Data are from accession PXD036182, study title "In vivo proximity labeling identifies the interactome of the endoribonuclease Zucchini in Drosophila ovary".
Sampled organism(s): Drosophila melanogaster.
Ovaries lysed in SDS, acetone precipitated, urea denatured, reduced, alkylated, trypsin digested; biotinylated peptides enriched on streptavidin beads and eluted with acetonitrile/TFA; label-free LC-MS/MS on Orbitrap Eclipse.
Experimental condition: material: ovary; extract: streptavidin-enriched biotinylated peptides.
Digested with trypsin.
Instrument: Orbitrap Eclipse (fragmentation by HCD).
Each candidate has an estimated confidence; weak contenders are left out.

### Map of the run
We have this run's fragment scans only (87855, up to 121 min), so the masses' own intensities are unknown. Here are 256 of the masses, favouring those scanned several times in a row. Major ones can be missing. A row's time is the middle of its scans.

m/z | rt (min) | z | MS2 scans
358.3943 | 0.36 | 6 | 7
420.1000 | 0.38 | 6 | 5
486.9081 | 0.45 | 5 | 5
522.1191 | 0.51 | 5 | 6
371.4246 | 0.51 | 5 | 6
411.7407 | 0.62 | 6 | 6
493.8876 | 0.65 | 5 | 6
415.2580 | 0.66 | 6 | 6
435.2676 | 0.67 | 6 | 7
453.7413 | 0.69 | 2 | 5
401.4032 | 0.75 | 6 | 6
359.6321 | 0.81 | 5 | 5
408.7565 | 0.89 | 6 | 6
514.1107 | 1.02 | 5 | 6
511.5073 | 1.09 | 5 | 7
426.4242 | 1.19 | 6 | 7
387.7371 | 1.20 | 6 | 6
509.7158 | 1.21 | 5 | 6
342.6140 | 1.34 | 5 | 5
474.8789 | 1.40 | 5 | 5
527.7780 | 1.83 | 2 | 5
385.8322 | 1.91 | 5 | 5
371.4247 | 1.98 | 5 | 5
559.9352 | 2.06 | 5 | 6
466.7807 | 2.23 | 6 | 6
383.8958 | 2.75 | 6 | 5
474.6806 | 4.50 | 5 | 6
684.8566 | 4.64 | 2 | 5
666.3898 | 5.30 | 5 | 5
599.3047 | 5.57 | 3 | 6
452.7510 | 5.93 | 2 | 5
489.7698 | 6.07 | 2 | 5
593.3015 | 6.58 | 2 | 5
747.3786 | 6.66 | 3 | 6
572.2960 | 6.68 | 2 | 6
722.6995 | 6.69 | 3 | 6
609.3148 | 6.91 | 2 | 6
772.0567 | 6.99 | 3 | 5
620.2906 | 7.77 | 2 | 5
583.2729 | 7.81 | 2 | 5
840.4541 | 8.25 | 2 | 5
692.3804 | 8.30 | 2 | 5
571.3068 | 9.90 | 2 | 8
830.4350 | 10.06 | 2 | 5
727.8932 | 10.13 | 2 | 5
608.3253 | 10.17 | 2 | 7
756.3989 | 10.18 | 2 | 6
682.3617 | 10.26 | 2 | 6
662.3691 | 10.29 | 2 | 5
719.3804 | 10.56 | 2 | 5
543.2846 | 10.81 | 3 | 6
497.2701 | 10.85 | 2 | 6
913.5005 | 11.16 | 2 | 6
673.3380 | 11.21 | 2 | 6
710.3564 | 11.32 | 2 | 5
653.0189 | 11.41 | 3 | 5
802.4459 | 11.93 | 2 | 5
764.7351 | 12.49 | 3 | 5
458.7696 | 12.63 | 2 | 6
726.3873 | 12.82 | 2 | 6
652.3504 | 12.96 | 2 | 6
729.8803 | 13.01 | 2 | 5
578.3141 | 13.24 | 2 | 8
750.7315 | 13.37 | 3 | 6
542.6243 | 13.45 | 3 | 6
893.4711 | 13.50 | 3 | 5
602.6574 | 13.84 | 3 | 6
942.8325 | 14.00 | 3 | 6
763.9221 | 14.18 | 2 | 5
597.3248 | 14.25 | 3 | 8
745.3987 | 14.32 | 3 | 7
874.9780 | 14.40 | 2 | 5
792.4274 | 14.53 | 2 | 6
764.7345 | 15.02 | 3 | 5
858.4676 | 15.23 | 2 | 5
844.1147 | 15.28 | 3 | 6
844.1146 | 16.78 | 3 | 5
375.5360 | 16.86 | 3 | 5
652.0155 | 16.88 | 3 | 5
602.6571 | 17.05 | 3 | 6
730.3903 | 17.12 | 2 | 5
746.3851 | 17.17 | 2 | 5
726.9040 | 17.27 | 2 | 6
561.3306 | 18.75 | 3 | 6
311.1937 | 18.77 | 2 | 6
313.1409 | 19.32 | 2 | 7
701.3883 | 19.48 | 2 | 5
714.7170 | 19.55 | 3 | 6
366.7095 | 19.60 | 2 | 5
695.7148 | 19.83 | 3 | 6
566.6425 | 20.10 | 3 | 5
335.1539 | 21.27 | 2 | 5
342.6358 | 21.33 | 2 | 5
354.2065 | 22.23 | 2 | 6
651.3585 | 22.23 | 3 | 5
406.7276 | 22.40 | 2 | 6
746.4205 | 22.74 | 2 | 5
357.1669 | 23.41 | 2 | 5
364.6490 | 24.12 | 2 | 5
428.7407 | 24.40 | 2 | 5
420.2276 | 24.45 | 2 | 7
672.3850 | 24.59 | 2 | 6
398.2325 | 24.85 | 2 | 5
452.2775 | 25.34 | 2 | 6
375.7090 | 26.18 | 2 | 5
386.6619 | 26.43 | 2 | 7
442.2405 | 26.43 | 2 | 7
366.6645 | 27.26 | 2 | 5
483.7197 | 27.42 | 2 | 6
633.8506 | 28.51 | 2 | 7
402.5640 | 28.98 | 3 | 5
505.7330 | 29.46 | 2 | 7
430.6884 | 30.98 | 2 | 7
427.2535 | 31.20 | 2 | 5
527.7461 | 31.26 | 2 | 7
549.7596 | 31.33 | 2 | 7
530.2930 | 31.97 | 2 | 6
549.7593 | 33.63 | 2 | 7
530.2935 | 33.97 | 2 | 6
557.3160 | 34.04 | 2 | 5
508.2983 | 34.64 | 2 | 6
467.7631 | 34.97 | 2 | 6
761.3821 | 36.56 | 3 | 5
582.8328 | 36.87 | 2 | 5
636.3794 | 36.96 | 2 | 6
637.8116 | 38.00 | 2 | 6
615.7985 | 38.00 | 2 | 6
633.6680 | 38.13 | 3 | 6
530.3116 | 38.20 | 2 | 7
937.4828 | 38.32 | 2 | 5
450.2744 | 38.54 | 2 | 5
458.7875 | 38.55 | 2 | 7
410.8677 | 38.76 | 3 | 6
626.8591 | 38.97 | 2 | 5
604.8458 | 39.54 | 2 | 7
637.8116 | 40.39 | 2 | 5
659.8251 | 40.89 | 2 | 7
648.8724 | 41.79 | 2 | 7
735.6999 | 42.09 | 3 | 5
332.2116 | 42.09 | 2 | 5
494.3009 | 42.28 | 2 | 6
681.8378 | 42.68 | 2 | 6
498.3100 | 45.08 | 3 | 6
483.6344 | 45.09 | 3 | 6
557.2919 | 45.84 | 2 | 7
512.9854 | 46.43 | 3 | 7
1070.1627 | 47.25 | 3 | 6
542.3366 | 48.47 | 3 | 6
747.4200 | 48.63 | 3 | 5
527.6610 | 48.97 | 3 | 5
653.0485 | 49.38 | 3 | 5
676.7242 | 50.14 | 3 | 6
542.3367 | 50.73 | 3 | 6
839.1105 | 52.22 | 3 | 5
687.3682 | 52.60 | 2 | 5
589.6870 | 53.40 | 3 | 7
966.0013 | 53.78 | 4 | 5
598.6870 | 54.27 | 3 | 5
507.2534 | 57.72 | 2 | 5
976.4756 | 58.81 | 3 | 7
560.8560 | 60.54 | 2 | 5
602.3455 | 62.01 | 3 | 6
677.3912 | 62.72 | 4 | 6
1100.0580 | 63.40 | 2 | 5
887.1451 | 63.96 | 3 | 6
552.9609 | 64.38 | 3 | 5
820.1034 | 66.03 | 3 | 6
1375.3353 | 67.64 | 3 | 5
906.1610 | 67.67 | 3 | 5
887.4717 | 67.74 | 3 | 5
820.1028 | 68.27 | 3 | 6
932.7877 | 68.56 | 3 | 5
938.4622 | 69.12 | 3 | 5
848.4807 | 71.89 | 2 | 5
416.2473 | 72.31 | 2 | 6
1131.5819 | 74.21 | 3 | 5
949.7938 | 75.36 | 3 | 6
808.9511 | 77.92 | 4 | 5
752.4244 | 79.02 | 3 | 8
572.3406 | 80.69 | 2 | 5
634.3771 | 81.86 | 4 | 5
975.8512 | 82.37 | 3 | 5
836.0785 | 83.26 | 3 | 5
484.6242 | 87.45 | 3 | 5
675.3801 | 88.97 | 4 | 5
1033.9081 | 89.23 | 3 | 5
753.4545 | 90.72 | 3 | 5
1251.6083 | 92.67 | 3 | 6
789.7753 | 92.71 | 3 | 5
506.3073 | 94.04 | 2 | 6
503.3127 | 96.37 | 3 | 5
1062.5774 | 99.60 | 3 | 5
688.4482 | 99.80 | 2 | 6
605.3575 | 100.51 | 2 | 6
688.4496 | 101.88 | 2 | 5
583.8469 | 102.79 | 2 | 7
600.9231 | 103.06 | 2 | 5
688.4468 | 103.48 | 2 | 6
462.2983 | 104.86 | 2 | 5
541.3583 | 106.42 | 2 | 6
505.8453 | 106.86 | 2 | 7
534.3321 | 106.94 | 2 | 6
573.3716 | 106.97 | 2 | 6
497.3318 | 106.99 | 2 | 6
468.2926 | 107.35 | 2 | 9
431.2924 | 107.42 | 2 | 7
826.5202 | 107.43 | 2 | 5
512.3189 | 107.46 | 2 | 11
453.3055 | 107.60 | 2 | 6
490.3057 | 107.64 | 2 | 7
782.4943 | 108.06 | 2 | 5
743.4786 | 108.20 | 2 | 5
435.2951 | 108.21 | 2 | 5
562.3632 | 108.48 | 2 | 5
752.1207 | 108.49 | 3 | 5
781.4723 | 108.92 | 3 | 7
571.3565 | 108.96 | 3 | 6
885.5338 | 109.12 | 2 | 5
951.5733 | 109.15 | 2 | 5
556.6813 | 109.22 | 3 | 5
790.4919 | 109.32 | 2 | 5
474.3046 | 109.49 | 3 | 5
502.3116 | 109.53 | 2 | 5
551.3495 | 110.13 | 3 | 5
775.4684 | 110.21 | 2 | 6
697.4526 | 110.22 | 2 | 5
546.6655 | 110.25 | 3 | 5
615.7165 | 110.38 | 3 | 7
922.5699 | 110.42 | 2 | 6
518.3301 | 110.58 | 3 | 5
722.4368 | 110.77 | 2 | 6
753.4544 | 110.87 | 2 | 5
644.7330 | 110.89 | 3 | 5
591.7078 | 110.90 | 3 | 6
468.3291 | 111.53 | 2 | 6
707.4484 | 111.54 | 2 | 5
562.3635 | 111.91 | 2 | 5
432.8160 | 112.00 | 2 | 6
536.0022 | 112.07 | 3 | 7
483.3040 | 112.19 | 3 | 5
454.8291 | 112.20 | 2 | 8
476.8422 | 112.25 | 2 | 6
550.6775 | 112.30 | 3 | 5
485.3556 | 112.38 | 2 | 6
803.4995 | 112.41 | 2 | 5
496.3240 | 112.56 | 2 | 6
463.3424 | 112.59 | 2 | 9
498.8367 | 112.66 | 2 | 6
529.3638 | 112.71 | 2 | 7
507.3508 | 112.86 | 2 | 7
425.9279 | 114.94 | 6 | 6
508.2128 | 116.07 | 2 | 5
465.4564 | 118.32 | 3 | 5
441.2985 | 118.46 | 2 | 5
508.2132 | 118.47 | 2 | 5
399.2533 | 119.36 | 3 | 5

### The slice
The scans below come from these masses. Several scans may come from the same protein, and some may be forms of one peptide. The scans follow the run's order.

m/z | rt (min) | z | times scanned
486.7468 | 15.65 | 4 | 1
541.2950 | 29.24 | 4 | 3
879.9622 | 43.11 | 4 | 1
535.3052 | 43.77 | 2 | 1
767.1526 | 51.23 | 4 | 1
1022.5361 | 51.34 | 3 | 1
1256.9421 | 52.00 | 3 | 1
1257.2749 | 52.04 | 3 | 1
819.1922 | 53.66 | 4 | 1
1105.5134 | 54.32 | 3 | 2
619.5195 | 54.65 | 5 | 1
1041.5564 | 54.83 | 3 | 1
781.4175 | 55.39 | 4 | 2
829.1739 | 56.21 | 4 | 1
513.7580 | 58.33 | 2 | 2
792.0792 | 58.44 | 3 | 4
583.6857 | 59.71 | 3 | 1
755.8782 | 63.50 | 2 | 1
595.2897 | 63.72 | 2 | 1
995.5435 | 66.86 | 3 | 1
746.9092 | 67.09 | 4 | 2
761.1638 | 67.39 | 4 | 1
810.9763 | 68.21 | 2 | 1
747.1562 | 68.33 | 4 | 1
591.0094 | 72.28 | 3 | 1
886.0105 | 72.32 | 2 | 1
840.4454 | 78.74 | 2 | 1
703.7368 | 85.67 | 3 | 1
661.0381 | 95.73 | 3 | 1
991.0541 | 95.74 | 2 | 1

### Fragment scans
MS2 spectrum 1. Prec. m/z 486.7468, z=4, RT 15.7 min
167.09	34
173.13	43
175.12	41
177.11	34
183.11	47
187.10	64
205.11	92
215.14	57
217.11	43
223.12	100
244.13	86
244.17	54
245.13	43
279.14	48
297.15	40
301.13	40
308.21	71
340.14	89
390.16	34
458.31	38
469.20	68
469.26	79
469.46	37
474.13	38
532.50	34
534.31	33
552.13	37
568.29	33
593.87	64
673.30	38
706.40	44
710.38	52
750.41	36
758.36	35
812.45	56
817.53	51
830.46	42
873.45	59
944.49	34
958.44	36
Rank 1: IEGDRVVC[+57.0215]AAYSHELPK [0.90]
From: Large ribosomal subunit protein uL18 (RpL5, Q9W5R8)
Identified fragments: 469.26 = y4-NH3, 873.45 = y7, 215.14 = a2, 244.17 = y2, 710.38 = y6, 944.49 = y8

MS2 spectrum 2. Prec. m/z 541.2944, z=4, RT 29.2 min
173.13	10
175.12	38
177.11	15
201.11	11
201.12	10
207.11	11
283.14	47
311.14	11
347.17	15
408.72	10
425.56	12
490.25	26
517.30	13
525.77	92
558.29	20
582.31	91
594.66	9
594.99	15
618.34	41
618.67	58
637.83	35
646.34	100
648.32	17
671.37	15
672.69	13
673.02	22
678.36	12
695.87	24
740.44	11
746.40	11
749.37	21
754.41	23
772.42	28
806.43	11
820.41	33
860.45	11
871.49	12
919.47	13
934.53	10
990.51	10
Rank 1: LSNKDITVQIAYARIEGDR [0.99]
From: Large ribosomal subunit protein uL18 (RpL5, Q9W5R8)
Identified fragments: 646.34 = y11++, 525.77 = y9++, 582.31 = y10++, 175.12 = y1, 637.83 = y11-NH3++, 772.42 = b7, 490.25 = y8++, 695.87 = y12++, 754.41 = b7-H2O, 558.29 = b5, 347.17 = y3, 671.37 = b6, 871.49 = b8, 746.40 = y13++, 860.45 = y15++, 201.12 = b2, 173.13 = a2, 408.72 = y7++

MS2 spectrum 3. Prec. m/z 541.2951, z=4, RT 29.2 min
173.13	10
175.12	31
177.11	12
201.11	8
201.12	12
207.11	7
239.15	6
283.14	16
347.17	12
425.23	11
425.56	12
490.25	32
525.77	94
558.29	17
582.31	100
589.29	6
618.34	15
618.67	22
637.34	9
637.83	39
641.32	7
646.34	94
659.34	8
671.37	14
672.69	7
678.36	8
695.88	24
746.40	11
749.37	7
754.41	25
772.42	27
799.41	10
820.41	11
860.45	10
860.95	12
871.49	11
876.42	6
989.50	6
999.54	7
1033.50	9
The same precursor as scan 2 and at about the same time. The peaks in common include that scan's y3, y8++, y9++, y10++, y11++, y12++, y13++ and y15++.
Rank 1: LSNKDITVQIAYARIEGDR [0.99]
From: Large ribosomal subunit protein uL18 (RpL5, Q9W5R8)
Identified fragments: 582.31 = y10++, 646.34 = y11++, 525.77 = y9++, 637.83 = y11-NH3++, 490.25 = y8++, 175.12 = y1, 772.42 = b7, 754.41 = b7-H2O, 695.88 = y12++, 558.29 = b5, 671.37 = b6, 860.95 = y15++ isotope, 347.17 = y3, 201.12 = b2, 871.49 = b8, 746.40 = y13++, 173.13 = a2, 799.41 = y7-NH3, 860.45 = y15++, 637.34 = y11-H2O++, 1033.50 = y9-NH3, 999.54 = b9, 589.29 = y5

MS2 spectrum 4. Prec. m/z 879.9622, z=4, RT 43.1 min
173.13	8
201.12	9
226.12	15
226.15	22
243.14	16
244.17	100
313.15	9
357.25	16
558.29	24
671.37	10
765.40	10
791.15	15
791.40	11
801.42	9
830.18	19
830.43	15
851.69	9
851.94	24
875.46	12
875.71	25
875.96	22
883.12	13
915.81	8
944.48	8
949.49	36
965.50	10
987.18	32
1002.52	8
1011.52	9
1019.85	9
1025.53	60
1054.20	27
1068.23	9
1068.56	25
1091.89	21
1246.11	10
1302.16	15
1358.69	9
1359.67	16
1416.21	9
Compared with scan 3, the neutral mass is about 1354.67 Da heavier. Shared peaks include that scan's b2, b5 and b6.
Rank 1: LSNKDITVQIAYARIEGDRVVC[+57.0215]AAYSHELPK [0.90]
From: Large ribosomal subunit protein uL18 (RpL5, Q9W5R8)
Identified fragments: 244.17 = y2, 1025.53 = y27+++, 949.49 = y25+++, 987.18 = y26+++, 1054.20 = b28+++, 875.71 = prec-NH3++++, 1068.56 = y28+++ isotope, 558.29 = b5, 851.94 = y30++++ isotope, 875.96 = prec-NH3++++ isotope, 226.15 = y2-H2O, 1091.89 = b29+++, 357.25 = y3, 243.14 = internal NK, 875.46 = prec-H2O++++, 765.40 = y13++, 965.50 = b26+++, 671.37 = b6, 851.69 = y30++++, 201.12 = b2, 1068.23 = y28+++, 801.42 = y28++++, 173.13 = a2, 944.48 = y8, 915.81 = y24+++

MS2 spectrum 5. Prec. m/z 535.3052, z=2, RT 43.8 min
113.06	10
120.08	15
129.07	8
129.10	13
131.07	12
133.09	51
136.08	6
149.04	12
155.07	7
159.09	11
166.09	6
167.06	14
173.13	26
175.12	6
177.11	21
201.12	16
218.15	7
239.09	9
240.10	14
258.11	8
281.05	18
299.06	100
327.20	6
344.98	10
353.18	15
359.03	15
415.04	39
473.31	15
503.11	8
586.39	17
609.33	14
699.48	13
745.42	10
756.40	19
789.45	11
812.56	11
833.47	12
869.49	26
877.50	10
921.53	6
Rank 1: SILFTGIYR [0.80] or anything else [0.20]
From: Serine protease inhibitor 88Ea (Spn88Ea, Q9VFC2), if the peptide is right
Identified fragments: 173.13 = a2, 869.49 = y7, 756.40 = y6, 201.12 = b2, 120.08 = immonium F, 609.33 = y5, 175.12 = y1, 136.08 = immonium Y

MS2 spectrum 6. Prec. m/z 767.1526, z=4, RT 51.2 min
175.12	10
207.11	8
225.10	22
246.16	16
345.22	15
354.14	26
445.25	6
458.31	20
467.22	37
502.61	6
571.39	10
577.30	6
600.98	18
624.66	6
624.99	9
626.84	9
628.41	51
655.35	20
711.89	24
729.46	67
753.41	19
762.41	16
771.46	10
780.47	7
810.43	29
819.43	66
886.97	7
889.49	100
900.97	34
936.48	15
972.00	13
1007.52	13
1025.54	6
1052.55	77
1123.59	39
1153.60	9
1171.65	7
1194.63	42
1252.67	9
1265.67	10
Rank 1: SHELPKYGIQVGLTNYAAAYC[+57.0215]TGLLVAR [0.99]
From: Large ribosomal subunit protein uL18 (RpL5, Q9W5R8)
Identified fragments: 889.49 = y8, 1052.55 = y9, 729.46 = y7, 819.43 = b15++, 628.41 = y6, 1194.63 = y11, 1123.59 = y10, 467.22 = b4, 900.97 = b16++, 810.43 = b15-H2O++, 354.14 = b3, 711.89 = b13++, 225.10 = b2, 458.31 = y4, 655.35 = b12++, 753.41 = b14-H2O++, 600.98 = b16+++, 246.16 = y2, 762.41 = b14++, 936.48 = b17++, 345.22 = y3, 972.00 = b18++, 1007.52 = b19++, 571.39 = y5, 175.12 = y1, 1265.67 = y12, 626.84 = b11++, 1252.67 = b11, 1153.60 = b10, 624.99 = b17+++ isotope, 624.66 = b17+++, 1025.54 = b9, 577.30 = b10++, 445.25 = y8++

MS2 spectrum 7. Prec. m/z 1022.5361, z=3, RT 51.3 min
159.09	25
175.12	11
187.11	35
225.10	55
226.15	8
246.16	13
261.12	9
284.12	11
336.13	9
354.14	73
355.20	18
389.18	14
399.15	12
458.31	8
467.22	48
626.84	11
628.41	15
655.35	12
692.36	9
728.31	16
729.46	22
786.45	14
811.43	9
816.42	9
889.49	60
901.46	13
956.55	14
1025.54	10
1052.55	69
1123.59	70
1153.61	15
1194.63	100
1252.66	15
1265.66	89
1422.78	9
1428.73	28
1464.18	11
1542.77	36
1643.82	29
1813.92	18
The same neutral mass as scan 6, in a different charge state and at about the same time. The peaks in common include scan 6's y4, y6, y7, y8, y9, y10, y11 and y12.
Rank 1: SHELPKYGIQVGLTNYAAAYC[+57.0215]TGLLVAR [0.99]
From: Large ribosomal subunit protein uL18 (RpL5, Q9W5R8)
Identified fragments: 1194.63 = y11, 1265.66 = y12, 354.14 = b3, 1123.59 = y10, 1052.55 = y9, 889.49 = y8, 225.10 = b2, 467.22 = b4, 1542.77 = y14, 1643.82 = y15, 1428.73 = y13, 729.46 = y7, 1813.92 = y17, 1153.61 = b10, 628.41 = y6, 1252.66 = b11, 246.16 = y2, 655.35 = b12++, 175.12 = y1, 626.84 = b11++, 1025.54 = b9, 336.13 = b3-H2O, 1422.78 = b13, 226.15 = internal PK, 458.31 = y4

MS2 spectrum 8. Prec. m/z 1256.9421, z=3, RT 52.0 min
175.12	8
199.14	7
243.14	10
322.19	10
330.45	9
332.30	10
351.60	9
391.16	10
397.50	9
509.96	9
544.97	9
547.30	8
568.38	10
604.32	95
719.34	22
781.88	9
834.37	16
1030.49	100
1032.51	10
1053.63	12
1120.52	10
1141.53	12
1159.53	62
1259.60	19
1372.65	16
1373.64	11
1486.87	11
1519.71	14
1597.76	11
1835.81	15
Rank 1: VLNKLGLDSLYAGC[+57.0215]TEVTGEEFNVEPVDDGPGAFR [0.90]
From: Large ribosomal subunit protein uL18 (RpL5, Q9W5R8)
Identified fragments: 1030.49 = y10, 604.32 = y6, 1159.53 = y11, 719.34 = y7, 1372.65 = y13, 834.37 = y8, 1519.71 = y14, 1053.63 = b10, 1141.53 = y11-H2O, 391.16 = internal EFN, 568.38 = b5, 322.19 = y2, 243.14 = internal NK, 547.30 = y5, 175.12 = y1

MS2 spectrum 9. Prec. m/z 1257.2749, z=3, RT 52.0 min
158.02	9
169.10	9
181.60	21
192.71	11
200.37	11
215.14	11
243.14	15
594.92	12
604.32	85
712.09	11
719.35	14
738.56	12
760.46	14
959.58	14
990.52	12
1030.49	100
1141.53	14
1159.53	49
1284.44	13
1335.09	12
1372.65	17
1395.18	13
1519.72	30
Rank 1: VLNKLGLDSLYAGC[+57.0215]TEVTGEEFNVEPVDDGPGAFR with an M+1 precursor [0.60] or anything else [0.40]
From: Large ribosomal subunit protein uL18 (RpL5, Q9W5R8), if the peptide is right
Identified fragments: 1030.49 = y10, 604.32 = y6, 1159.53 = y11, 1519.72 = y14, 1372.65 = y13, 243.14 = internal NK, 1141.53 = y11-H2O, 719.35 = y7

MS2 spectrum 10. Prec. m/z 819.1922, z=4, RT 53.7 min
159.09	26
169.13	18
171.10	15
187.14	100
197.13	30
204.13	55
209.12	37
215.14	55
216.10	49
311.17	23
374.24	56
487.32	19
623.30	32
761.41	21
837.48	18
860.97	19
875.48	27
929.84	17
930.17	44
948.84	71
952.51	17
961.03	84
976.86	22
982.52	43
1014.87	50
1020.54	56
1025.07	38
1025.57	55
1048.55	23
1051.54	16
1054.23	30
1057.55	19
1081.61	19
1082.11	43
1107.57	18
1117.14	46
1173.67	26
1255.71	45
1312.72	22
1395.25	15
Rank 1: LTNTGYDYLALKSLTLRGSVSSFGNQIGIGK [0.99]
From: Serine/threonine-protein kinase RIO2 (CG11859-RA, C4XVF4)
Identified fragments: 187.14 = a2, 961.03 = y19++, 948.84 = y27+++, 374.24 = y4, 1020.54 = y10, 215.14 = b2, 1025.57 = y20++ isotope, 204.13 = y2, 216.10 = internal TN, 1117.14 = y22++, 930.17 = y26+++ isotope, 982.52 = y28+++, 1082.11 = y21++ isotope, 1025.07 = y20++, 197.13 = b2-H2O, 1054.23 = y30+++, 875.48 = y25+++, 1173.67 = y23++, 311.17 = b3-H2O, 1312.72 = y25++, 860.97 = y17++, 487.32 = y5, 1081.61 = y21++, 1107.57 = y11, 929.84 = y26+++, 952.51 = y19-NH3++

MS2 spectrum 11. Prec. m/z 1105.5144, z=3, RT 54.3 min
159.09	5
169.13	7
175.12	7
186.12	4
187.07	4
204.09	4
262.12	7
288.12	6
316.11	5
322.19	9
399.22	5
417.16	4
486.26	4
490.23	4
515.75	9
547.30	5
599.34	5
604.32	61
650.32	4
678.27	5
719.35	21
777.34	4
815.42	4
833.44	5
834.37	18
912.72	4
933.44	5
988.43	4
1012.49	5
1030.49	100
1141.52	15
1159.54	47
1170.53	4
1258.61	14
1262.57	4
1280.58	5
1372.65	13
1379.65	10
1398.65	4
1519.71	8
Compared with scan 8, this peptide measures about 454.28 Da lighter. Recurring here: scan 8's y5, y6, y7, y8, y10, y11, y13 and y14. Moved by the same mass: scan 8's b10 to 599.34 (b6 here).
Rank 1: LGLDSLYAGC[+57.0215]TEVTGEEFNVEPVDDGPGAFR [0.99]
From: Large ribosomal subunit protein uL18 (RpL5, Q9W5R8)
Identified fragments: 1030.49 = y10, 604.32 = y6, 1159.54 = y11, 719.35 = y7, 834.37 = y8, 1141.52 = y11-H2O, 1258.61 = y12, 1372.65 = y13, 1379.65 = b13, 515.75 = y10++, 322.19 = y2, 1519.71 = y14, 175.12 = y1, 262.12 = internal FN, 288.12 = internal TGE, 316.11 = internal GEE, 833.44 = b8, 1280.58 = b12, 547.30 = y5, 1012.49 = y10-H2O, 933.44 = y9, 599.34 = b6, 399.22 = b4, 1262.57 = b12-H2O, 486.26 = b5, 490.23 = internal EFNV, 187.07 = internal GE, 815.42 = b8-H2O, 417.16 = internal TGEE

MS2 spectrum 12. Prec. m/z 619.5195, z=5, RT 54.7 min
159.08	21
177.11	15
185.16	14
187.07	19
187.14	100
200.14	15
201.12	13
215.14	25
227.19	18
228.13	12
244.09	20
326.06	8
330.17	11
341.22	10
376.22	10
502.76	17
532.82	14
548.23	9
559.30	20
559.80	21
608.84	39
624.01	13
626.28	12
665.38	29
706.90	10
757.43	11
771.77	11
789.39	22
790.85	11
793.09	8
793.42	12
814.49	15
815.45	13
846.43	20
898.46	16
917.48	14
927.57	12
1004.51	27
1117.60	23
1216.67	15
Rank 1: TIDAGVC[+57.0215]NYSRDLDALIVISKFEHTQK [0.99]
From: Fragile X messenger ribonucleoprotein 1 homolog (Fmr1, Q9NFU0)
Identified fragments: 187.14 = a2, 608.84 = y10++, 665.38 = y11++, 1004.51 = y8, 215.14 = b2, 1117.60 = y9, 789.39 = y6, 559.80 = y9++ isotope, 159.08 = internal DA-CO, 846.43 = y21+++, 244.09 = internal DAG, 559.30 = y9++, 187.07 = internal DA, 502.76 = y8++, 898.46 = y23+++, 1216.67 = y10, 917.48 = y7, 201.12 = internal IS, 793.42 = y20+++ isotope, 228.13 = internal AGV, 330.17 = b3, 790.85 = b14++, 757.43 = y13++, 376.22 = y3, 793.09 = y20+++

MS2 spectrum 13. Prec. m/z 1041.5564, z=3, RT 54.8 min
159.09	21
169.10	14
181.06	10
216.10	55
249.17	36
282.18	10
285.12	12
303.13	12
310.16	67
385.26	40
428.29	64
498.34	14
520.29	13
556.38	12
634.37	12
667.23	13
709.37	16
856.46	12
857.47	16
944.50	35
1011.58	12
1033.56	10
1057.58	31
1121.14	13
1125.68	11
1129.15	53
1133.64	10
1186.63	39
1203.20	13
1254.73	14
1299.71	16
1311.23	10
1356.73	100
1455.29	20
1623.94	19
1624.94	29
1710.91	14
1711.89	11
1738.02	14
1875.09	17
Rank 1: SQSSNDTFPTAIHISVALELNNNLKPAIK [0.60] or anything else [0.40]
From: fumarate hydratase (Fum1, Q8SXM1), if the peptide is right
Identified fragments: 428.29 = y4, 216.10 = b2, 1624.94 = y15 isotope, 1623.94 = y15, 556.38 = y5, 1011.58 = y9, 285.12 = b3-H2O, 303.13 = b3

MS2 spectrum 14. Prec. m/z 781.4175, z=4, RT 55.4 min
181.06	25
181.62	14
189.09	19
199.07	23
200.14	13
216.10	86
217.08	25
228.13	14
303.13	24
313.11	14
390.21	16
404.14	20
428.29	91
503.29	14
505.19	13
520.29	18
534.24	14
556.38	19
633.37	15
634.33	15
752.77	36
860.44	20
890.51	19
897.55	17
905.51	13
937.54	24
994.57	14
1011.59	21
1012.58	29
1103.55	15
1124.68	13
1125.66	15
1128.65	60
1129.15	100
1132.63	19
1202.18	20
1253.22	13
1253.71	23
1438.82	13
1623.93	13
Rank 1: SQSSNDTFPTAIHISVALELNNNLKPAIK [0.90]
From: fumarate hydratase (Fum1, Q8SXM1)
Identified fragments: 1129.15 = y21++ isotope, 428.29 = y4, 216.10 = b2, 1128.65 = y21++, 752.77 = y21+++, 217.08 = internal DT, 303.13 = b3, 937.54 = y17++, 199.07 = b2-NH3, 1253.71 = y11, 1011.59 = y9, 1202.18 = y22++, 404.14 = internal SSND, 556.38 = y5, 189.09 = internal DT-CO, 520.29 = internal PTAIH, 897.55 = y8, 633.37 = internal PTAIHI, 228.13 = internal LN, 994.57 = y9-NH3, 1623.93 = y15, 200.14 = internal LN-CO, 1124.68 = y10

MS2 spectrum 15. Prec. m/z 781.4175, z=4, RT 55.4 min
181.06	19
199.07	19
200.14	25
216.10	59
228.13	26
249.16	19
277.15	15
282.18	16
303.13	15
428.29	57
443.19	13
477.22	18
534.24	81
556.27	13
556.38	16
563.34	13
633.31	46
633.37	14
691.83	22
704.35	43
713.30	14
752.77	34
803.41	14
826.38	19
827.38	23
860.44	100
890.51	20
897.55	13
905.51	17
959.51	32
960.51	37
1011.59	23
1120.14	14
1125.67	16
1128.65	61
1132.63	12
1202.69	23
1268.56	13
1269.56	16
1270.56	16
Same precursor as scan 14 and at about the same time. Recurring here: that scan's b2, b3, y4, y5, y8, y9, y21++ and y21+++.
Rank 1: SQSSNDTFPTAIHISVALELNNNLKPAIK [0.90]
From: fumarate hydratase (Fum1, Q8SXM1)
Identified fragments: 1128.65 = y21++, 216.10 = b2, 428.29 = y4, 752.77 = y21+++, 1011.59 = y9, 199.07 = b2-NH3, 556.38 = y5, 282.18 = internal PAI, 303.13 = b3, 633.37 = internal PTAIHI, 1120.14 = y21-NH3++, 897.55 = y8
Probably co-isolated: YIEC[+57.0215]FIAEQNLVGVAVGAAC[+57.0215]R, charge 3, m/z 780.72; its peaks: 277.15 = b2, 477.22 = y4, 534.24 = y5, 633.31 = y6, 704.35 = y7, 713.30 = b5, 803.41 = y8, 826.38 = b6, 860.44 = y9, 959.51 = y10, 1268.56 = b10

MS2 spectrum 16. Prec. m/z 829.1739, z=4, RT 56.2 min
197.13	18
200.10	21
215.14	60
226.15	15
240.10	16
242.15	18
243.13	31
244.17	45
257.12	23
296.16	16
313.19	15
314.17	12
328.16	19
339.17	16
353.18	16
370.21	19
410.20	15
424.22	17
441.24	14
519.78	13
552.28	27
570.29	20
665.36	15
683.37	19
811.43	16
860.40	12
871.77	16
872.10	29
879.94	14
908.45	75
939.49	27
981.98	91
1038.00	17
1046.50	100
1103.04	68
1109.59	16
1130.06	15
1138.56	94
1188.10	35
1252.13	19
Rank 1: ELAQQIQQVAIEFGSNTHVRNTC[+57.0215]IFGGAPK [0.90]
From: RNA helicase (DmRH5, Q8MZI3)
Identified fragments: 1046.50 = y19++, 1138.56 = y21++, 981.98 = y18++, 908.45 = y17++, 1103.04 = y20++, 215.14 = a2, 244.17 = y2, 1188.10 = y22++, 243.13 = b2, 939.49 = b8, 552.28 = b5-H2O, 257.12 = internal QQ, 200.10 = internal AQ, 570.29 = b5, 328.16 = internal AQQ, 1252.13 = y23++, 370.21 = internal QQI, 683.37 = b6, 242.15 = internal QI, 424.22 = b4-H2O, 1038.00 = y19-NH3++, 811.43 = b7, 296.16 = b3-H2O, 1109.59 = b10, 1130.06 = y21-NH3++, 226.15 = y2-H2O, 313.19 = internal LAQ, 665.36 = b6-H2O, 879.94 = y16++, 441.24 = internal LAQQ, 314.17 = b3

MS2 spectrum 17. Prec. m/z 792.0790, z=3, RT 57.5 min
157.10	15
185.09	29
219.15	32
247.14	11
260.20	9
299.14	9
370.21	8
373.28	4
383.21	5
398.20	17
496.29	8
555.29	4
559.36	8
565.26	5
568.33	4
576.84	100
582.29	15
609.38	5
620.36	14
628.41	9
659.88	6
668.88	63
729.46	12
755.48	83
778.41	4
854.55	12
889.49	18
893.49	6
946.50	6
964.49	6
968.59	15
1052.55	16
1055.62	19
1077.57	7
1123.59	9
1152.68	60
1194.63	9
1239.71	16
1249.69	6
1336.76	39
Compared with scan 6, this peptide measures about 691.37 Da lighter. The peaks in common include scan 6's y6, y7, y8, y9, y10 and y11.
Rank 1: YGIQVGLTNYAAAYC[+57.0215]TGLLVAR [0.90]
From: Large ribosomal subunit protein uL18 (RpL5, Q9W5R8)
Identified fragments: 889.49 = y8, 1052.55 = y9, 729.46 = y7, 1194.63 = y11, 1123.59 = y10, 628.41 = y6, 1077.57 = y20++, 946.50 = b9

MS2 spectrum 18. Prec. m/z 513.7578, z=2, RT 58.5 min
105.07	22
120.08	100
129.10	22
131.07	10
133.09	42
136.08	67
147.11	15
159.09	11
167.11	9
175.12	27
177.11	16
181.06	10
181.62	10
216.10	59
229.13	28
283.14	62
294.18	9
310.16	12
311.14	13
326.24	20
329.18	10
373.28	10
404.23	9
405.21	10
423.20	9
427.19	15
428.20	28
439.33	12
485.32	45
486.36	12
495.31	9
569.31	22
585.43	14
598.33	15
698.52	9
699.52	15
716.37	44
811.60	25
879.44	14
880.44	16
Rank 1: FYFFQFK [0.99]
From: Ribosomal RNA-processing protein 8 (CG7137, Q7K2B0)
Identified fragments: 120.08 = immonium F, 136.08 = immonium Y, 283.14 = a2, 716.37 = y5, 569.31 = y4, 129.10 = y1-H2O, 147.11 = y1, 879.44 = y6, 311.14 = b2, 405.21 = y3-NH3, 423.20 = internal FFQ, 294.18 = y2, 404.23 = y3-H2O

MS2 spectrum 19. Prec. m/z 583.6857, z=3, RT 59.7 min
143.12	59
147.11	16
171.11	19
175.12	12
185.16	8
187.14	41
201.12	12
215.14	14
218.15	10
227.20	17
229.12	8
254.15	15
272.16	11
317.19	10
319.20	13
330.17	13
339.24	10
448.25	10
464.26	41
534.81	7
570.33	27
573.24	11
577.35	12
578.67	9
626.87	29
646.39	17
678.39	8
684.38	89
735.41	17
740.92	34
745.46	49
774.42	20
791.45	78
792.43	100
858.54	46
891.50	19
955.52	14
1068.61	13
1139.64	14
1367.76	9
Rank 1: KFIVTGVLVGGTIFAAR [0.99]
From: Peroxisomal biogenesis factor 3 (Pex3, Q9VUL8)
Identified fragments: 792.43 = y8, 745.46 = b7, 858.54 = b8, 464.26 = y4, 774.42 = y8-H2O, 891.50 = y9, 735.41 = y7, 646.39 = b6, 254.15 = internal GTI-H2O, 175.12 = y1, 577.35 = y5, 272.16 = internal GTI, 317.19 = y3, 678.39 = y6

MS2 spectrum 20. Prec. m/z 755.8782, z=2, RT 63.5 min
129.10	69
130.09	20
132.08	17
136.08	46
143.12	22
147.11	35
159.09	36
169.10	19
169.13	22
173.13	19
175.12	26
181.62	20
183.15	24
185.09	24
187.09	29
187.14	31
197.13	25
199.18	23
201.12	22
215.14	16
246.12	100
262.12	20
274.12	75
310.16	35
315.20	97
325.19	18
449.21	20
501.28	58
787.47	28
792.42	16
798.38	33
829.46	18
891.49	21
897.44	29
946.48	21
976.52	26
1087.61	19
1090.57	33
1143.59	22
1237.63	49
Rank 1: SWFNFQTVWPAK [0.99]
From: MIP13371p (wun-RA, C7LA91)
Identified fragments: 246.12 = a2, 315.20 = y3, 274.12 = b2, 129.10 = y1-H2O, 501.28 = y4, 1237.63 = y10, 159.09 = immonium W, 147.11 = y1, 1090.57 = y9, 976.52 = y8, 201.12 = y2-NH3, 130.09 = y1-NH3, 262.12 = internal FN, 169.10 = internal PA, 829.46 = y7

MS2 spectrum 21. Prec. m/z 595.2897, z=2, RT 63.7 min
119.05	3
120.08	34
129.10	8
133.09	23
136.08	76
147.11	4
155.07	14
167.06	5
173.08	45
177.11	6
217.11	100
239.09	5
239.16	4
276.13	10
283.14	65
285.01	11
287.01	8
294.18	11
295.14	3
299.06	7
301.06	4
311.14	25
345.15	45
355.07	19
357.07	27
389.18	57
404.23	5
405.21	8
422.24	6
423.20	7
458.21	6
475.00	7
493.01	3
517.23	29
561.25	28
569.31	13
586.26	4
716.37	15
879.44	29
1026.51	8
Relative to scan 18, the neutral mass is about 163.06 Da heavier. Recurring here: that scan's y1, y2, y4, y5 and y6.
Rank 1: YFYFFQFK [0.99]
From: Ribosomal RNA-processing protein 8 (CG7137, Q7K2B0)
Identified fragments: 136.08 = immonium Y, 283.14 = a2, 120.08 = immonium F, 879.44 = y6, 311.14 = b2, 716.37 = y5, 569.31 = y4, 294.18 = y2, 1026.51 = y7, 129.10 = y1-H2O, 405.21 = y3-NH3, 423.20 = internal FFQ, 458.21 = internal FYF, 422.24 = y3, 404.23 = y3-H2O, 586.26 = internal YFFQ, 147.11 = y1

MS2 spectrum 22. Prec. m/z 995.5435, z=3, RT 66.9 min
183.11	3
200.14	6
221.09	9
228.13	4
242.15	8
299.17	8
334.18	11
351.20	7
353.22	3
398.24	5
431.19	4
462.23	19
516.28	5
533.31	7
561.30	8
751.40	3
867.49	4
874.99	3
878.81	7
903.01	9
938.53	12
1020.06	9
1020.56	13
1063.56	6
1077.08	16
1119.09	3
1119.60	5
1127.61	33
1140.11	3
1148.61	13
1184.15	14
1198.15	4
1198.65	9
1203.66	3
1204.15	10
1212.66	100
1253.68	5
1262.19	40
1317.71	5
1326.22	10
Rank 1: YGIQVGLTNYAAAYC[+57.0215]TGLLVARRVLNK [0.90]
From: Large ribosomal subunit protein uL18 (RpL5, Q9W5R8)
Identified fragments: 1212.66 = y22++, 1262.19 = y23++, 1127.61 = y20++, 462.23 = b4, 1077.08 = y19++, 1184.15 = y21++, 1020.56 = y18++ isotope, 938.53 = y17++, 334.18 = b3, 1204.15 = y22-NH3++, 1326.22 = y24++, 1020.06 = y18++, 903.01 = y16++, 221.09 = b2, 299.17 = internal GIQ, 242.15 = internal IQ, 561.30 = b5, 533.31 = a5, 200.14 = internal QV-CO, 1317.71 = y24-NH3++, 1119.60 = y20-NH3++ isotope, 1253.68 = y23-NH3++, 398.24 = internal GIQV, 867.49 = y15++, 228.13 = internal QV, 1119.09 = y20-NH3++, 1203.66 = y22-H2O++

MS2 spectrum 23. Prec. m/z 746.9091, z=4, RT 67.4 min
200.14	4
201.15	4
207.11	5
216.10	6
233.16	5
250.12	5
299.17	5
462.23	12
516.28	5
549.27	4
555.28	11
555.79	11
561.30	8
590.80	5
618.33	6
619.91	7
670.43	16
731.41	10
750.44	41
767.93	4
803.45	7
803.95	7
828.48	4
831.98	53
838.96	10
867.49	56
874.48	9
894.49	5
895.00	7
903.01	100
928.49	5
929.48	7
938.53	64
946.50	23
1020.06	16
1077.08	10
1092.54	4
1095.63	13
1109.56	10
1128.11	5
Same neutral mass as scan 22, at another charge. Shared peaks include scan 22's b4, b5, y15++, y16++, y17++, y18++ and y19++.
Rank 1: YGIQVGLTNYAAAYC[+57.0215]TGLLVARRVLNK [0.99]
From: Large ribosomal subunit protein uL18 (RpL5, Q9W5R8)
Identified fragments: 903.01 = y16++, 938.53 = y17++, 867.49 = y15++, 831.98 = y14++, 750.44 = y13++, 946.50 = b9, 1020.06 = y18++, 670.43 = y12++, 462.23 = b4, 731.41 = b7, 1109.56 = b10, 1077.08 = y19++, 561.30 = b5, 895.00 = y16-NH3++ isotope, 619.91 = y11++, 929.48 = b9-NH3, 618.33 = b6, 216.10 = internal TN, 928.49 = b9-H2O, 299.17 = internal GIQ, 894.49 = y16-NH3++, 1092.54 = b10-NH3

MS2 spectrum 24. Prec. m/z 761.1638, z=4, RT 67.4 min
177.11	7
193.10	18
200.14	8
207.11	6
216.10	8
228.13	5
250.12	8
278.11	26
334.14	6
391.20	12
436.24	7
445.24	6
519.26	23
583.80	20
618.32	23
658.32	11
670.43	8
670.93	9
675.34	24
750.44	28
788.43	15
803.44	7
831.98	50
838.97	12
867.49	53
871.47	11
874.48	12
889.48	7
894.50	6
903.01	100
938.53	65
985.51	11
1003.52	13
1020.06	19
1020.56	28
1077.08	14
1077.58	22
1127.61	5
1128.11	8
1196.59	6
Against scan 22, this peptide measures about 57.02 Da heavier. Recurring here: scan 22's y15++, y16++, y17++, y18++, y19++ and y20++. Shifted by that mass: scan 22's b2 to 278.11, b3 to 391.20, b4 to 519.26, b5 to 618.32.
Rank 1: [+57.0215]-YGIQVGLTNYAAAYC[+57.0215]TGLLVARRVLNK [0.75] or anything else [0.25]
From: Large ribosomal subunit protein uL18 (RpL5, Q9W5R8), if the peptide is right
Identified fragments: 903.01 = y16++, 938.53 = y17++, 867.49 = y15++, 831.98 = y14++, 750.44 = y13++, 1020.56 = y18++ isotope, 278.11 = b2, 675.34 = b6, 519.26 = b4, 618.32 = b5, 1077.58 = y19++ isotope, 1020.06 = y18++, 193.10 = a1, 788.43 = b7, 1077.08 = y19++, 1003.52 = b9, 391.20 = b3, 658.32 = b6-NH3, 985.51 = b9-H2O, 871.47 = b8-H2O, 670.93 = y12++ isotope, 216.10 = internal TN, 670.43 = y12++, 200.14 = internal QV-CO, 1128.11 = y20++ isotope, 250.12 = a2, 889.48 = b8, 894.50 = y16-NH3++, 228.13 = internal QV, 1127.61 = y20++

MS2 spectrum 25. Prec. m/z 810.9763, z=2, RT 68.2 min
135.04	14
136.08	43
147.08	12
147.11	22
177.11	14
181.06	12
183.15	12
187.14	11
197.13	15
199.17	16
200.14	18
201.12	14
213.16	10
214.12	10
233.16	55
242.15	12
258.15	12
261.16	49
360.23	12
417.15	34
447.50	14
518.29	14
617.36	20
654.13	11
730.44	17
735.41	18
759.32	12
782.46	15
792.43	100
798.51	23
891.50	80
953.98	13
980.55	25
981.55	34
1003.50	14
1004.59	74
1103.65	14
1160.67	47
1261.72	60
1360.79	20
Compared with scan 19, the neutral mass is about 128.10 Da lighter. Shared peaks include that scan's y7, y8 and y9. Moved by the same mass: that scan's b6 to 518.29 (b5 here), b7 to 617.36 (b6 here), b8 to 730.44 (b7 here).
Rank 1: FIVTGVLVGGTIFAAR [0.99]
From: Peroxisomal biogenesis factor 3 (Pex3, Q9VUL8)
Identified fragments: 792.43 = y8, 891.50 = y9, 1004.59 = y10, 1261.72 = y13, 233.16 = a2, 261.16 = b2, 1160.67 = y12, 1360.79 = y14, 617.36 = b6, 735.41 = y7, 730.44 = b7, 1103.65 = y11, 518.29 = b5, 201.12 = internal VT, 258.15 = internal VTG, 360.23 = b3, 214.12 = internal VGG, 213.16 = internal IV

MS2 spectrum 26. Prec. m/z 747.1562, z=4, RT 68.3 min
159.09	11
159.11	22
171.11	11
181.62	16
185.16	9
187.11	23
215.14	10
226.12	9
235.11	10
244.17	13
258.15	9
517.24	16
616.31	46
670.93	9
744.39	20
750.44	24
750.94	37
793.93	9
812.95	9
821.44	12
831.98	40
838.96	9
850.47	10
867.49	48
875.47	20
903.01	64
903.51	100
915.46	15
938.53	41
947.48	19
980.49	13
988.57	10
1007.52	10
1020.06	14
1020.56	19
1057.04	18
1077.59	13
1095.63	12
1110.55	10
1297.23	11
Compared with scan 22, this peptide measures about 0.99 Da heavier. Recurring here: scan 22's y15++, y16++, y17++ and y18++.
Rank 1: YGIQVGLTN[+0.9840]YAAAYC[+57.0215]TGLLVARRVLNK [0.70] or YGIQ[+0.9840]VGLTNYAAAYC[+57.0215]TGLLVARRVLNK [0.15] or anything else [0.15]
These differ only in where the modification sits.
From: Large ribosomal subunit protein uL18 (RpL5, Q9W5R8)
Identified fragments for the first candidate: 903.51 = y16++ isotope, 903.01 = y16++, 867.49 = y15++, 938.53 = y17++, 831.98 = y14++, 750.94 = y13++ isotope, 750.44 = y13++, 947.48 = b9, 1020.56 = y18++ isotope, 1020.06 = y18++, 1110.55 = b10

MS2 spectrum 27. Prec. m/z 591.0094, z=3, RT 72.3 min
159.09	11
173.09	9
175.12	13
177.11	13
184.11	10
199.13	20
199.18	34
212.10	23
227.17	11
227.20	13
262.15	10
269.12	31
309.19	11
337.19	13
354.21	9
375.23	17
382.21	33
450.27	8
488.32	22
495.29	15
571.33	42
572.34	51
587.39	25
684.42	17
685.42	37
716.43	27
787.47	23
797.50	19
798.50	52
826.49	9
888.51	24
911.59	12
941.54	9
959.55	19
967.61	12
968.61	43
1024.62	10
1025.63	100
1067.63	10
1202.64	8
Rank 1: LITAGLGWATAEVILSR [0.99]
From: BOS complex subunit TMEM147 (anon-35Fc, Q9V3I6)
Identified fragments: 199.18 = a2, 716.43 = y6, 587.39 = y5, 888.51 = y8, 787.47 = y7, 488.32 = y4, 959.55 = y9, 375.23 = y3, 175.12 = y1, 227.17 = b2, 159.09 = immonium W, 262.15 = y2, 941.54 = y9-H2O, 1202.64 = y11

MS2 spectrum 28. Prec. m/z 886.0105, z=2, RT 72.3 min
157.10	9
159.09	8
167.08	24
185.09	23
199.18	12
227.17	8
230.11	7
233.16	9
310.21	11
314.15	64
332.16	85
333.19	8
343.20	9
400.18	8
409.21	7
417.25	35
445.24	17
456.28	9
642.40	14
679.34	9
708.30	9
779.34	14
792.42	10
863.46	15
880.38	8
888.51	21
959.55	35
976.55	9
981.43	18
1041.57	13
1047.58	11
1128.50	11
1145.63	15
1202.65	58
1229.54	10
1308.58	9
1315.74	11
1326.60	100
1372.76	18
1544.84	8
Same neutral mass as scan 27, in a different charge state and at about the same time. Recurring here: that scan's b2, y8, y9 and y11.
Rank 1: LITAGLGWATAEVILSR [0.90]
From: BOS complex subunit TMEM147 (anon-35Fc, Q9V3I6)
Identified fragments: 1202.65 = y11, 959.55 = y9, 888.51 = y8, 1372.76 = y13, 1145.63 = y10, 199.18 = a2, 1315.74 = y12, 310.21 = b3-H2O, 456.28 = b5, 343.20 = internal ITAG, 227.17 = b2, 1544.84 = y15, 159.09 = immonium W, 230.11 = internal TAG

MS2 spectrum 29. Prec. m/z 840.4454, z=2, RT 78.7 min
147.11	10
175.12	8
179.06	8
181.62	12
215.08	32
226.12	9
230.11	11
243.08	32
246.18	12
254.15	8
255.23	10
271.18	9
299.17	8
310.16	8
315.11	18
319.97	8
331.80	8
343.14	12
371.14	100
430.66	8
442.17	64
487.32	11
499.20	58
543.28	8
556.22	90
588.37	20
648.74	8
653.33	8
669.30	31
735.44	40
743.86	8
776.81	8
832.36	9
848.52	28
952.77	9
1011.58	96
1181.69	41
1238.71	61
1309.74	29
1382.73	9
Rank 1: C[+39.9949]VQAGGIYIFTQLVK [0.75] or anything else [0.25]
From: BOS complex subunit TMEM147 (anon-35Fc, Q9V3I6), if the peptide is right
Identified fragments: 371.14 = b3, 1011.58 = y8, 556.22 = b6, 442.17 = b4, 1238.71 = y11, 499.20 = b5, 1181.69 = y10, 735.44 = y6, 243.08 = b2, 215.08 = a2, 669.30 = b7, 1309.74 = y12, 848.52 = y7, 588.37 = y5, 246.18 = y2, 343.14 = a3, 230.11 = internal TQ, 487.32 = y4, 147.11 = y1, 832.36 = b8, 299.17 = internal VQA

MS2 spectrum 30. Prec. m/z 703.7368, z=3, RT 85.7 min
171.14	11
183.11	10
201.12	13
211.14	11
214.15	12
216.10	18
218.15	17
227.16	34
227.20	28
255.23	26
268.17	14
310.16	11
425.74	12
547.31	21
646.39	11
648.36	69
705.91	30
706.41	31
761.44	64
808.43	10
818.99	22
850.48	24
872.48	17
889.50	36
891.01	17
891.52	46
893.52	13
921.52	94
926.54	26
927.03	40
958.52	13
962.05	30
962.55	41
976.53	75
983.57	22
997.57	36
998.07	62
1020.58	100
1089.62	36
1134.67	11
Rank 1: KIGIYAFGAVLSQLTTDIAK [0.99]
From: MIP13371p (wun-RA, C7LA91)
Identified fragments: 1020.58 = b10, 921.52 = b9, 976.53 = y9, 648.36 = y6, 761.44 = y7, 1089.62 = y10, 889.50 = y8, 850.48 = b8, 547.31 = y5, 216.10 = internal SQ, 872.48 = y8-NH3, 218.15 = y2, 893.52 = a9, 201.12 = y2-NH3, 958.52 = y9-H2O, 425.74 = b8++, 646.39 = b6

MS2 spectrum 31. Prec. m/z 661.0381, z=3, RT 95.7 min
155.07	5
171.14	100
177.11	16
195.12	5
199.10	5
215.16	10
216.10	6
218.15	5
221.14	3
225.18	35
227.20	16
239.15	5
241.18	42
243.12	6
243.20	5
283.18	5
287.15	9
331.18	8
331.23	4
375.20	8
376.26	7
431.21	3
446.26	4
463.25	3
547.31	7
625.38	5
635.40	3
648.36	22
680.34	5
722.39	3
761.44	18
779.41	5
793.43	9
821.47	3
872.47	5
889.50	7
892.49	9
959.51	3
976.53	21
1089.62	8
Relative to scan 30, this peptide measures about 128.10 Da lighter. The peaks in common include that scan's y2, y5, y6, y7, y8, y9 and y10. Shifted by that mass: that scan's b8 to 722.39 (b7 here), b9 to 793.43 (b8 here), b10 to 892.49 (b9 here).
Rank 1: IGIYAFGAVLSQLTTDIAK [0.99]
From: MIP13371p (wun-RA, C7LA91)
Identified fragments: 648.36 = y6, 976.53 = y9, 761.44 = y7, 892.49 = b9, 793.43 = b8, 1089.62 = y10, 375.20 = internal FGAV, 547.31 = y5, 889.50 = y8, 218.15 = y2, 872.47 = y8-NH3, 446.26 = y4, 331.23 = y3, 722.39 = b7, 959.51 = y9-NH3, 431.21 = internal LTTD

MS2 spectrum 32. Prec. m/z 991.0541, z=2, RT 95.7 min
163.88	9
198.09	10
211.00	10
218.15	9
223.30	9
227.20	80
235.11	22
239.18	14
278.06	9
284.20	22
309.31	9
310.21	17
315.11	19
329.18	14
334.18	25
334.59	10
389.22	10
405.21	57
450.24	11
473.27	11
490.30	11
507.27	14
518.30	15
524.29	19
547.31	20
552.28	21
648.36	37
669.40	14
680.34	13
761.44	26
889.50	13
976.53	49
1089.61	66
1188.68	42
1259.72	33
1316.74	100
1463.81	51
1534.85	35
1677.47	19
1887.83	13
The same neutral mass as scan 31, in a different charge state and at about the same time. Shared peaks include scan 31's y2, y5, y6, y7, y8, y9 and y10.
Rank 1: IGIYAFGAVLSQLTTDIAK [0.99]
From: MIP13371p (wun-RA, C7LA91)
Identified fragments: 1316.74 = y13, 1089.61 = y10, 405.21 = internal GIYA, 1463.81 = y14, 976.53 = y9, 1188.68 = y11, 648.36 = y6, 1534.85 = y15, 1259.72 = y12, 761.44 = y7, 334.18 = internal GIY, 284.20 = b3, 235.11 = internal YA, 547.31 = y5, 518.30 = b5, 329.18 = internal LSQ, 889.50 = y8, 490.30 = a5, 218.15 = y2

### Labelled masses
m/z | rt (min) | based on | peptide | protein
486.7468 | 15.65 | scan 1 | IEGDRVVC[+57.0215]AAYSHELPK | RpL5
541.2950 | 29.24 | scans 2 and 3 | LSNKDITVQIAYARIEGDR | RpL5
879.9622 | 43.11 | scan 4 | LSNKDITVQIAYARIEGDRVVC[+57.0215]AAYSHELPK | RpL5
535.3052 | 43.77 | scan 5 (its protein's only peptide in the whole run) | SILFTGIYR (uncertain) | Spn88Ea, if the peptide is right (rests on one peptide)
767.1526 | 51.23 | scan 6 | SHELPKYGIQVGLTNYAAAYC[+57.0215]TGLLVAR | RpL5
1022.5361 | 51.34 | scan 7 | SHELPKYGIQVGLTNYAAAYC[+57.0215]TGLLVAR | RpL5
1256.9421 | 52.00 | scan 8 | VLNKLGLDSLYAGC[+57.0215]TEVTGEEFNVEPVDDGPGAFR | RpL5
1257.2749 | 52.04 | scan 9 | VLNKLGLDSLYAGC[+57.0215]TEVTGEEFNVEPVDDGPGAFR with an M+1 precursor (uncertain) | RpL5, if the peptide is right
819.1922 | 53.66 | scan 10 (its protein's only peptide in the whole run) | LTNTGYDYLALKSLTLRGSVSSFGNQIGIGK | Serine/threonine-protein kinase RIO2 (C4XVF4) (rests on one peptide)
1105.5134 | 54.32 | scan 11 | LGLDSLYAGC[+57.0215]TEVTGEEFNVEPVDDGPGAFR | RpL5
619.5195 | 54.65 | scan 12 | TIDAGVC[+57.0215]NYSRDLDALIVISKFEHTQK | Fmr1
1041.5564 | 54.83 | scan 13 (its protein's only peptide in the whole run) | SQSSNDTFPTAIHISVALELNNNLKPAIK (uncertain) | Fum1, if the peptide is right (rests on one peptide)
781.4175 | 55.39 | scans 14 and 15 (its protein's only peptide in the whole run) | SQSSNDTFPTAIHISVALELNNNLKPAIK | Fum1 (rests on one peptide)
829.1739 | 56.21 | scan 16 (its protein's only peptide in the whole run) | ELAQQIQQVAIEFGSNTHVRNTC[+57.0215]IFGGAPK | DmRH5 (rests on one peptide)
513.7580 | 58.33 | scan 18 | FYFFQFK | CG7137
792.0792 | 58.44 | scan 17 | YGIQVGLTNYAAAYC[+57.0215]TGLLVAR | RpL5
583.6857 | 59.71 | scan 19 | KFIVTGVLVGGTIFAAR | Pex3
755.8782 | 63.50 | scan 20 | SWFNFQTVWPAK | wun-RA
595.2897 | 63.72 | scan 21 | YFYFFQFK | CG7137
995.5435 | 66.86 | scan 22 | YGIQVGLTNYAAAYC[+57.0215]TGLLVARRVLNK | RpL5
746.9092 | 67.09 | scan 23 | YGIQVGLTNYAAAYC[+57.0215]TGLLVARRVLNK | RpL5
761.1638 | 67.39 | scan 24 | [+57.0215]-YGIQVGLTNYAAAYC[+57.0215]TGLLVARRVLNK (uncertain) | RpL5, if the peptide is right
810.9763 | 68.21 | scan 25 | FIVTGVLVGGTIFAAR | Pex3
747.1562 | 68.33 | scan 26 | YGIQVGLTN[+0.9840]YAAAYC[+57.0215]TGLLVARRVLNK (site uncertain) | RpL5
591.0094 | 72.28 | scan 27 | LITAGLGWATAEVILSR | anon-35Fc
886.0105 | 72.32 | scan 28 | LITAGLGWATAEVILSR | anon-35Fc
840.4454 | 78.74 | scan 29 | C[+39.9949]VQAGGIYIFTQLVK (uncertain) | anon-35Fc, if the peptide is right
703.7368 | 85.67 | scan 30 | KIGIYAFGAVLSQLTTDIAK | wun-RA
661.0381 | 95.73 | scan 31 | IGIYAFGAVLSQLTTDIAK | wun-RA
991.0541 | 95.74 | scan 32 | IGIYAFGAVLSQLTTDIAK | wun-RA

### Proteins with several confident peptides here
- Scans 1, 2, 3, 4, 6, 7, 8, 11, 17, 22, 23 and 26: 8 peptides of Large ribosomal subunit protein uL18 (RpL5, Q9W5R8). These scans cover residues 55-143 of its 299 residues. Scans 9 and 24 may belong here too.
- Scans 18 and 21: 2 peptides of Ribosomal RNA-processing protein 8 (CG7137, Q7K2B0). These scans cover residues 327-334 of its 358 residues.
- Scans 19 and 25: 2 peptides of Peroxisomal biogenesis factor 3 (Pex3, Q9VUL8). These scans cover residues 15-31 of its 385 residues.
- Scans 20, 30, 31 and 32: 3 peptides of MIP13371p (wun-RA, C7LA91). These scans cover residues 179-198 and 336-347 of its 351 residues.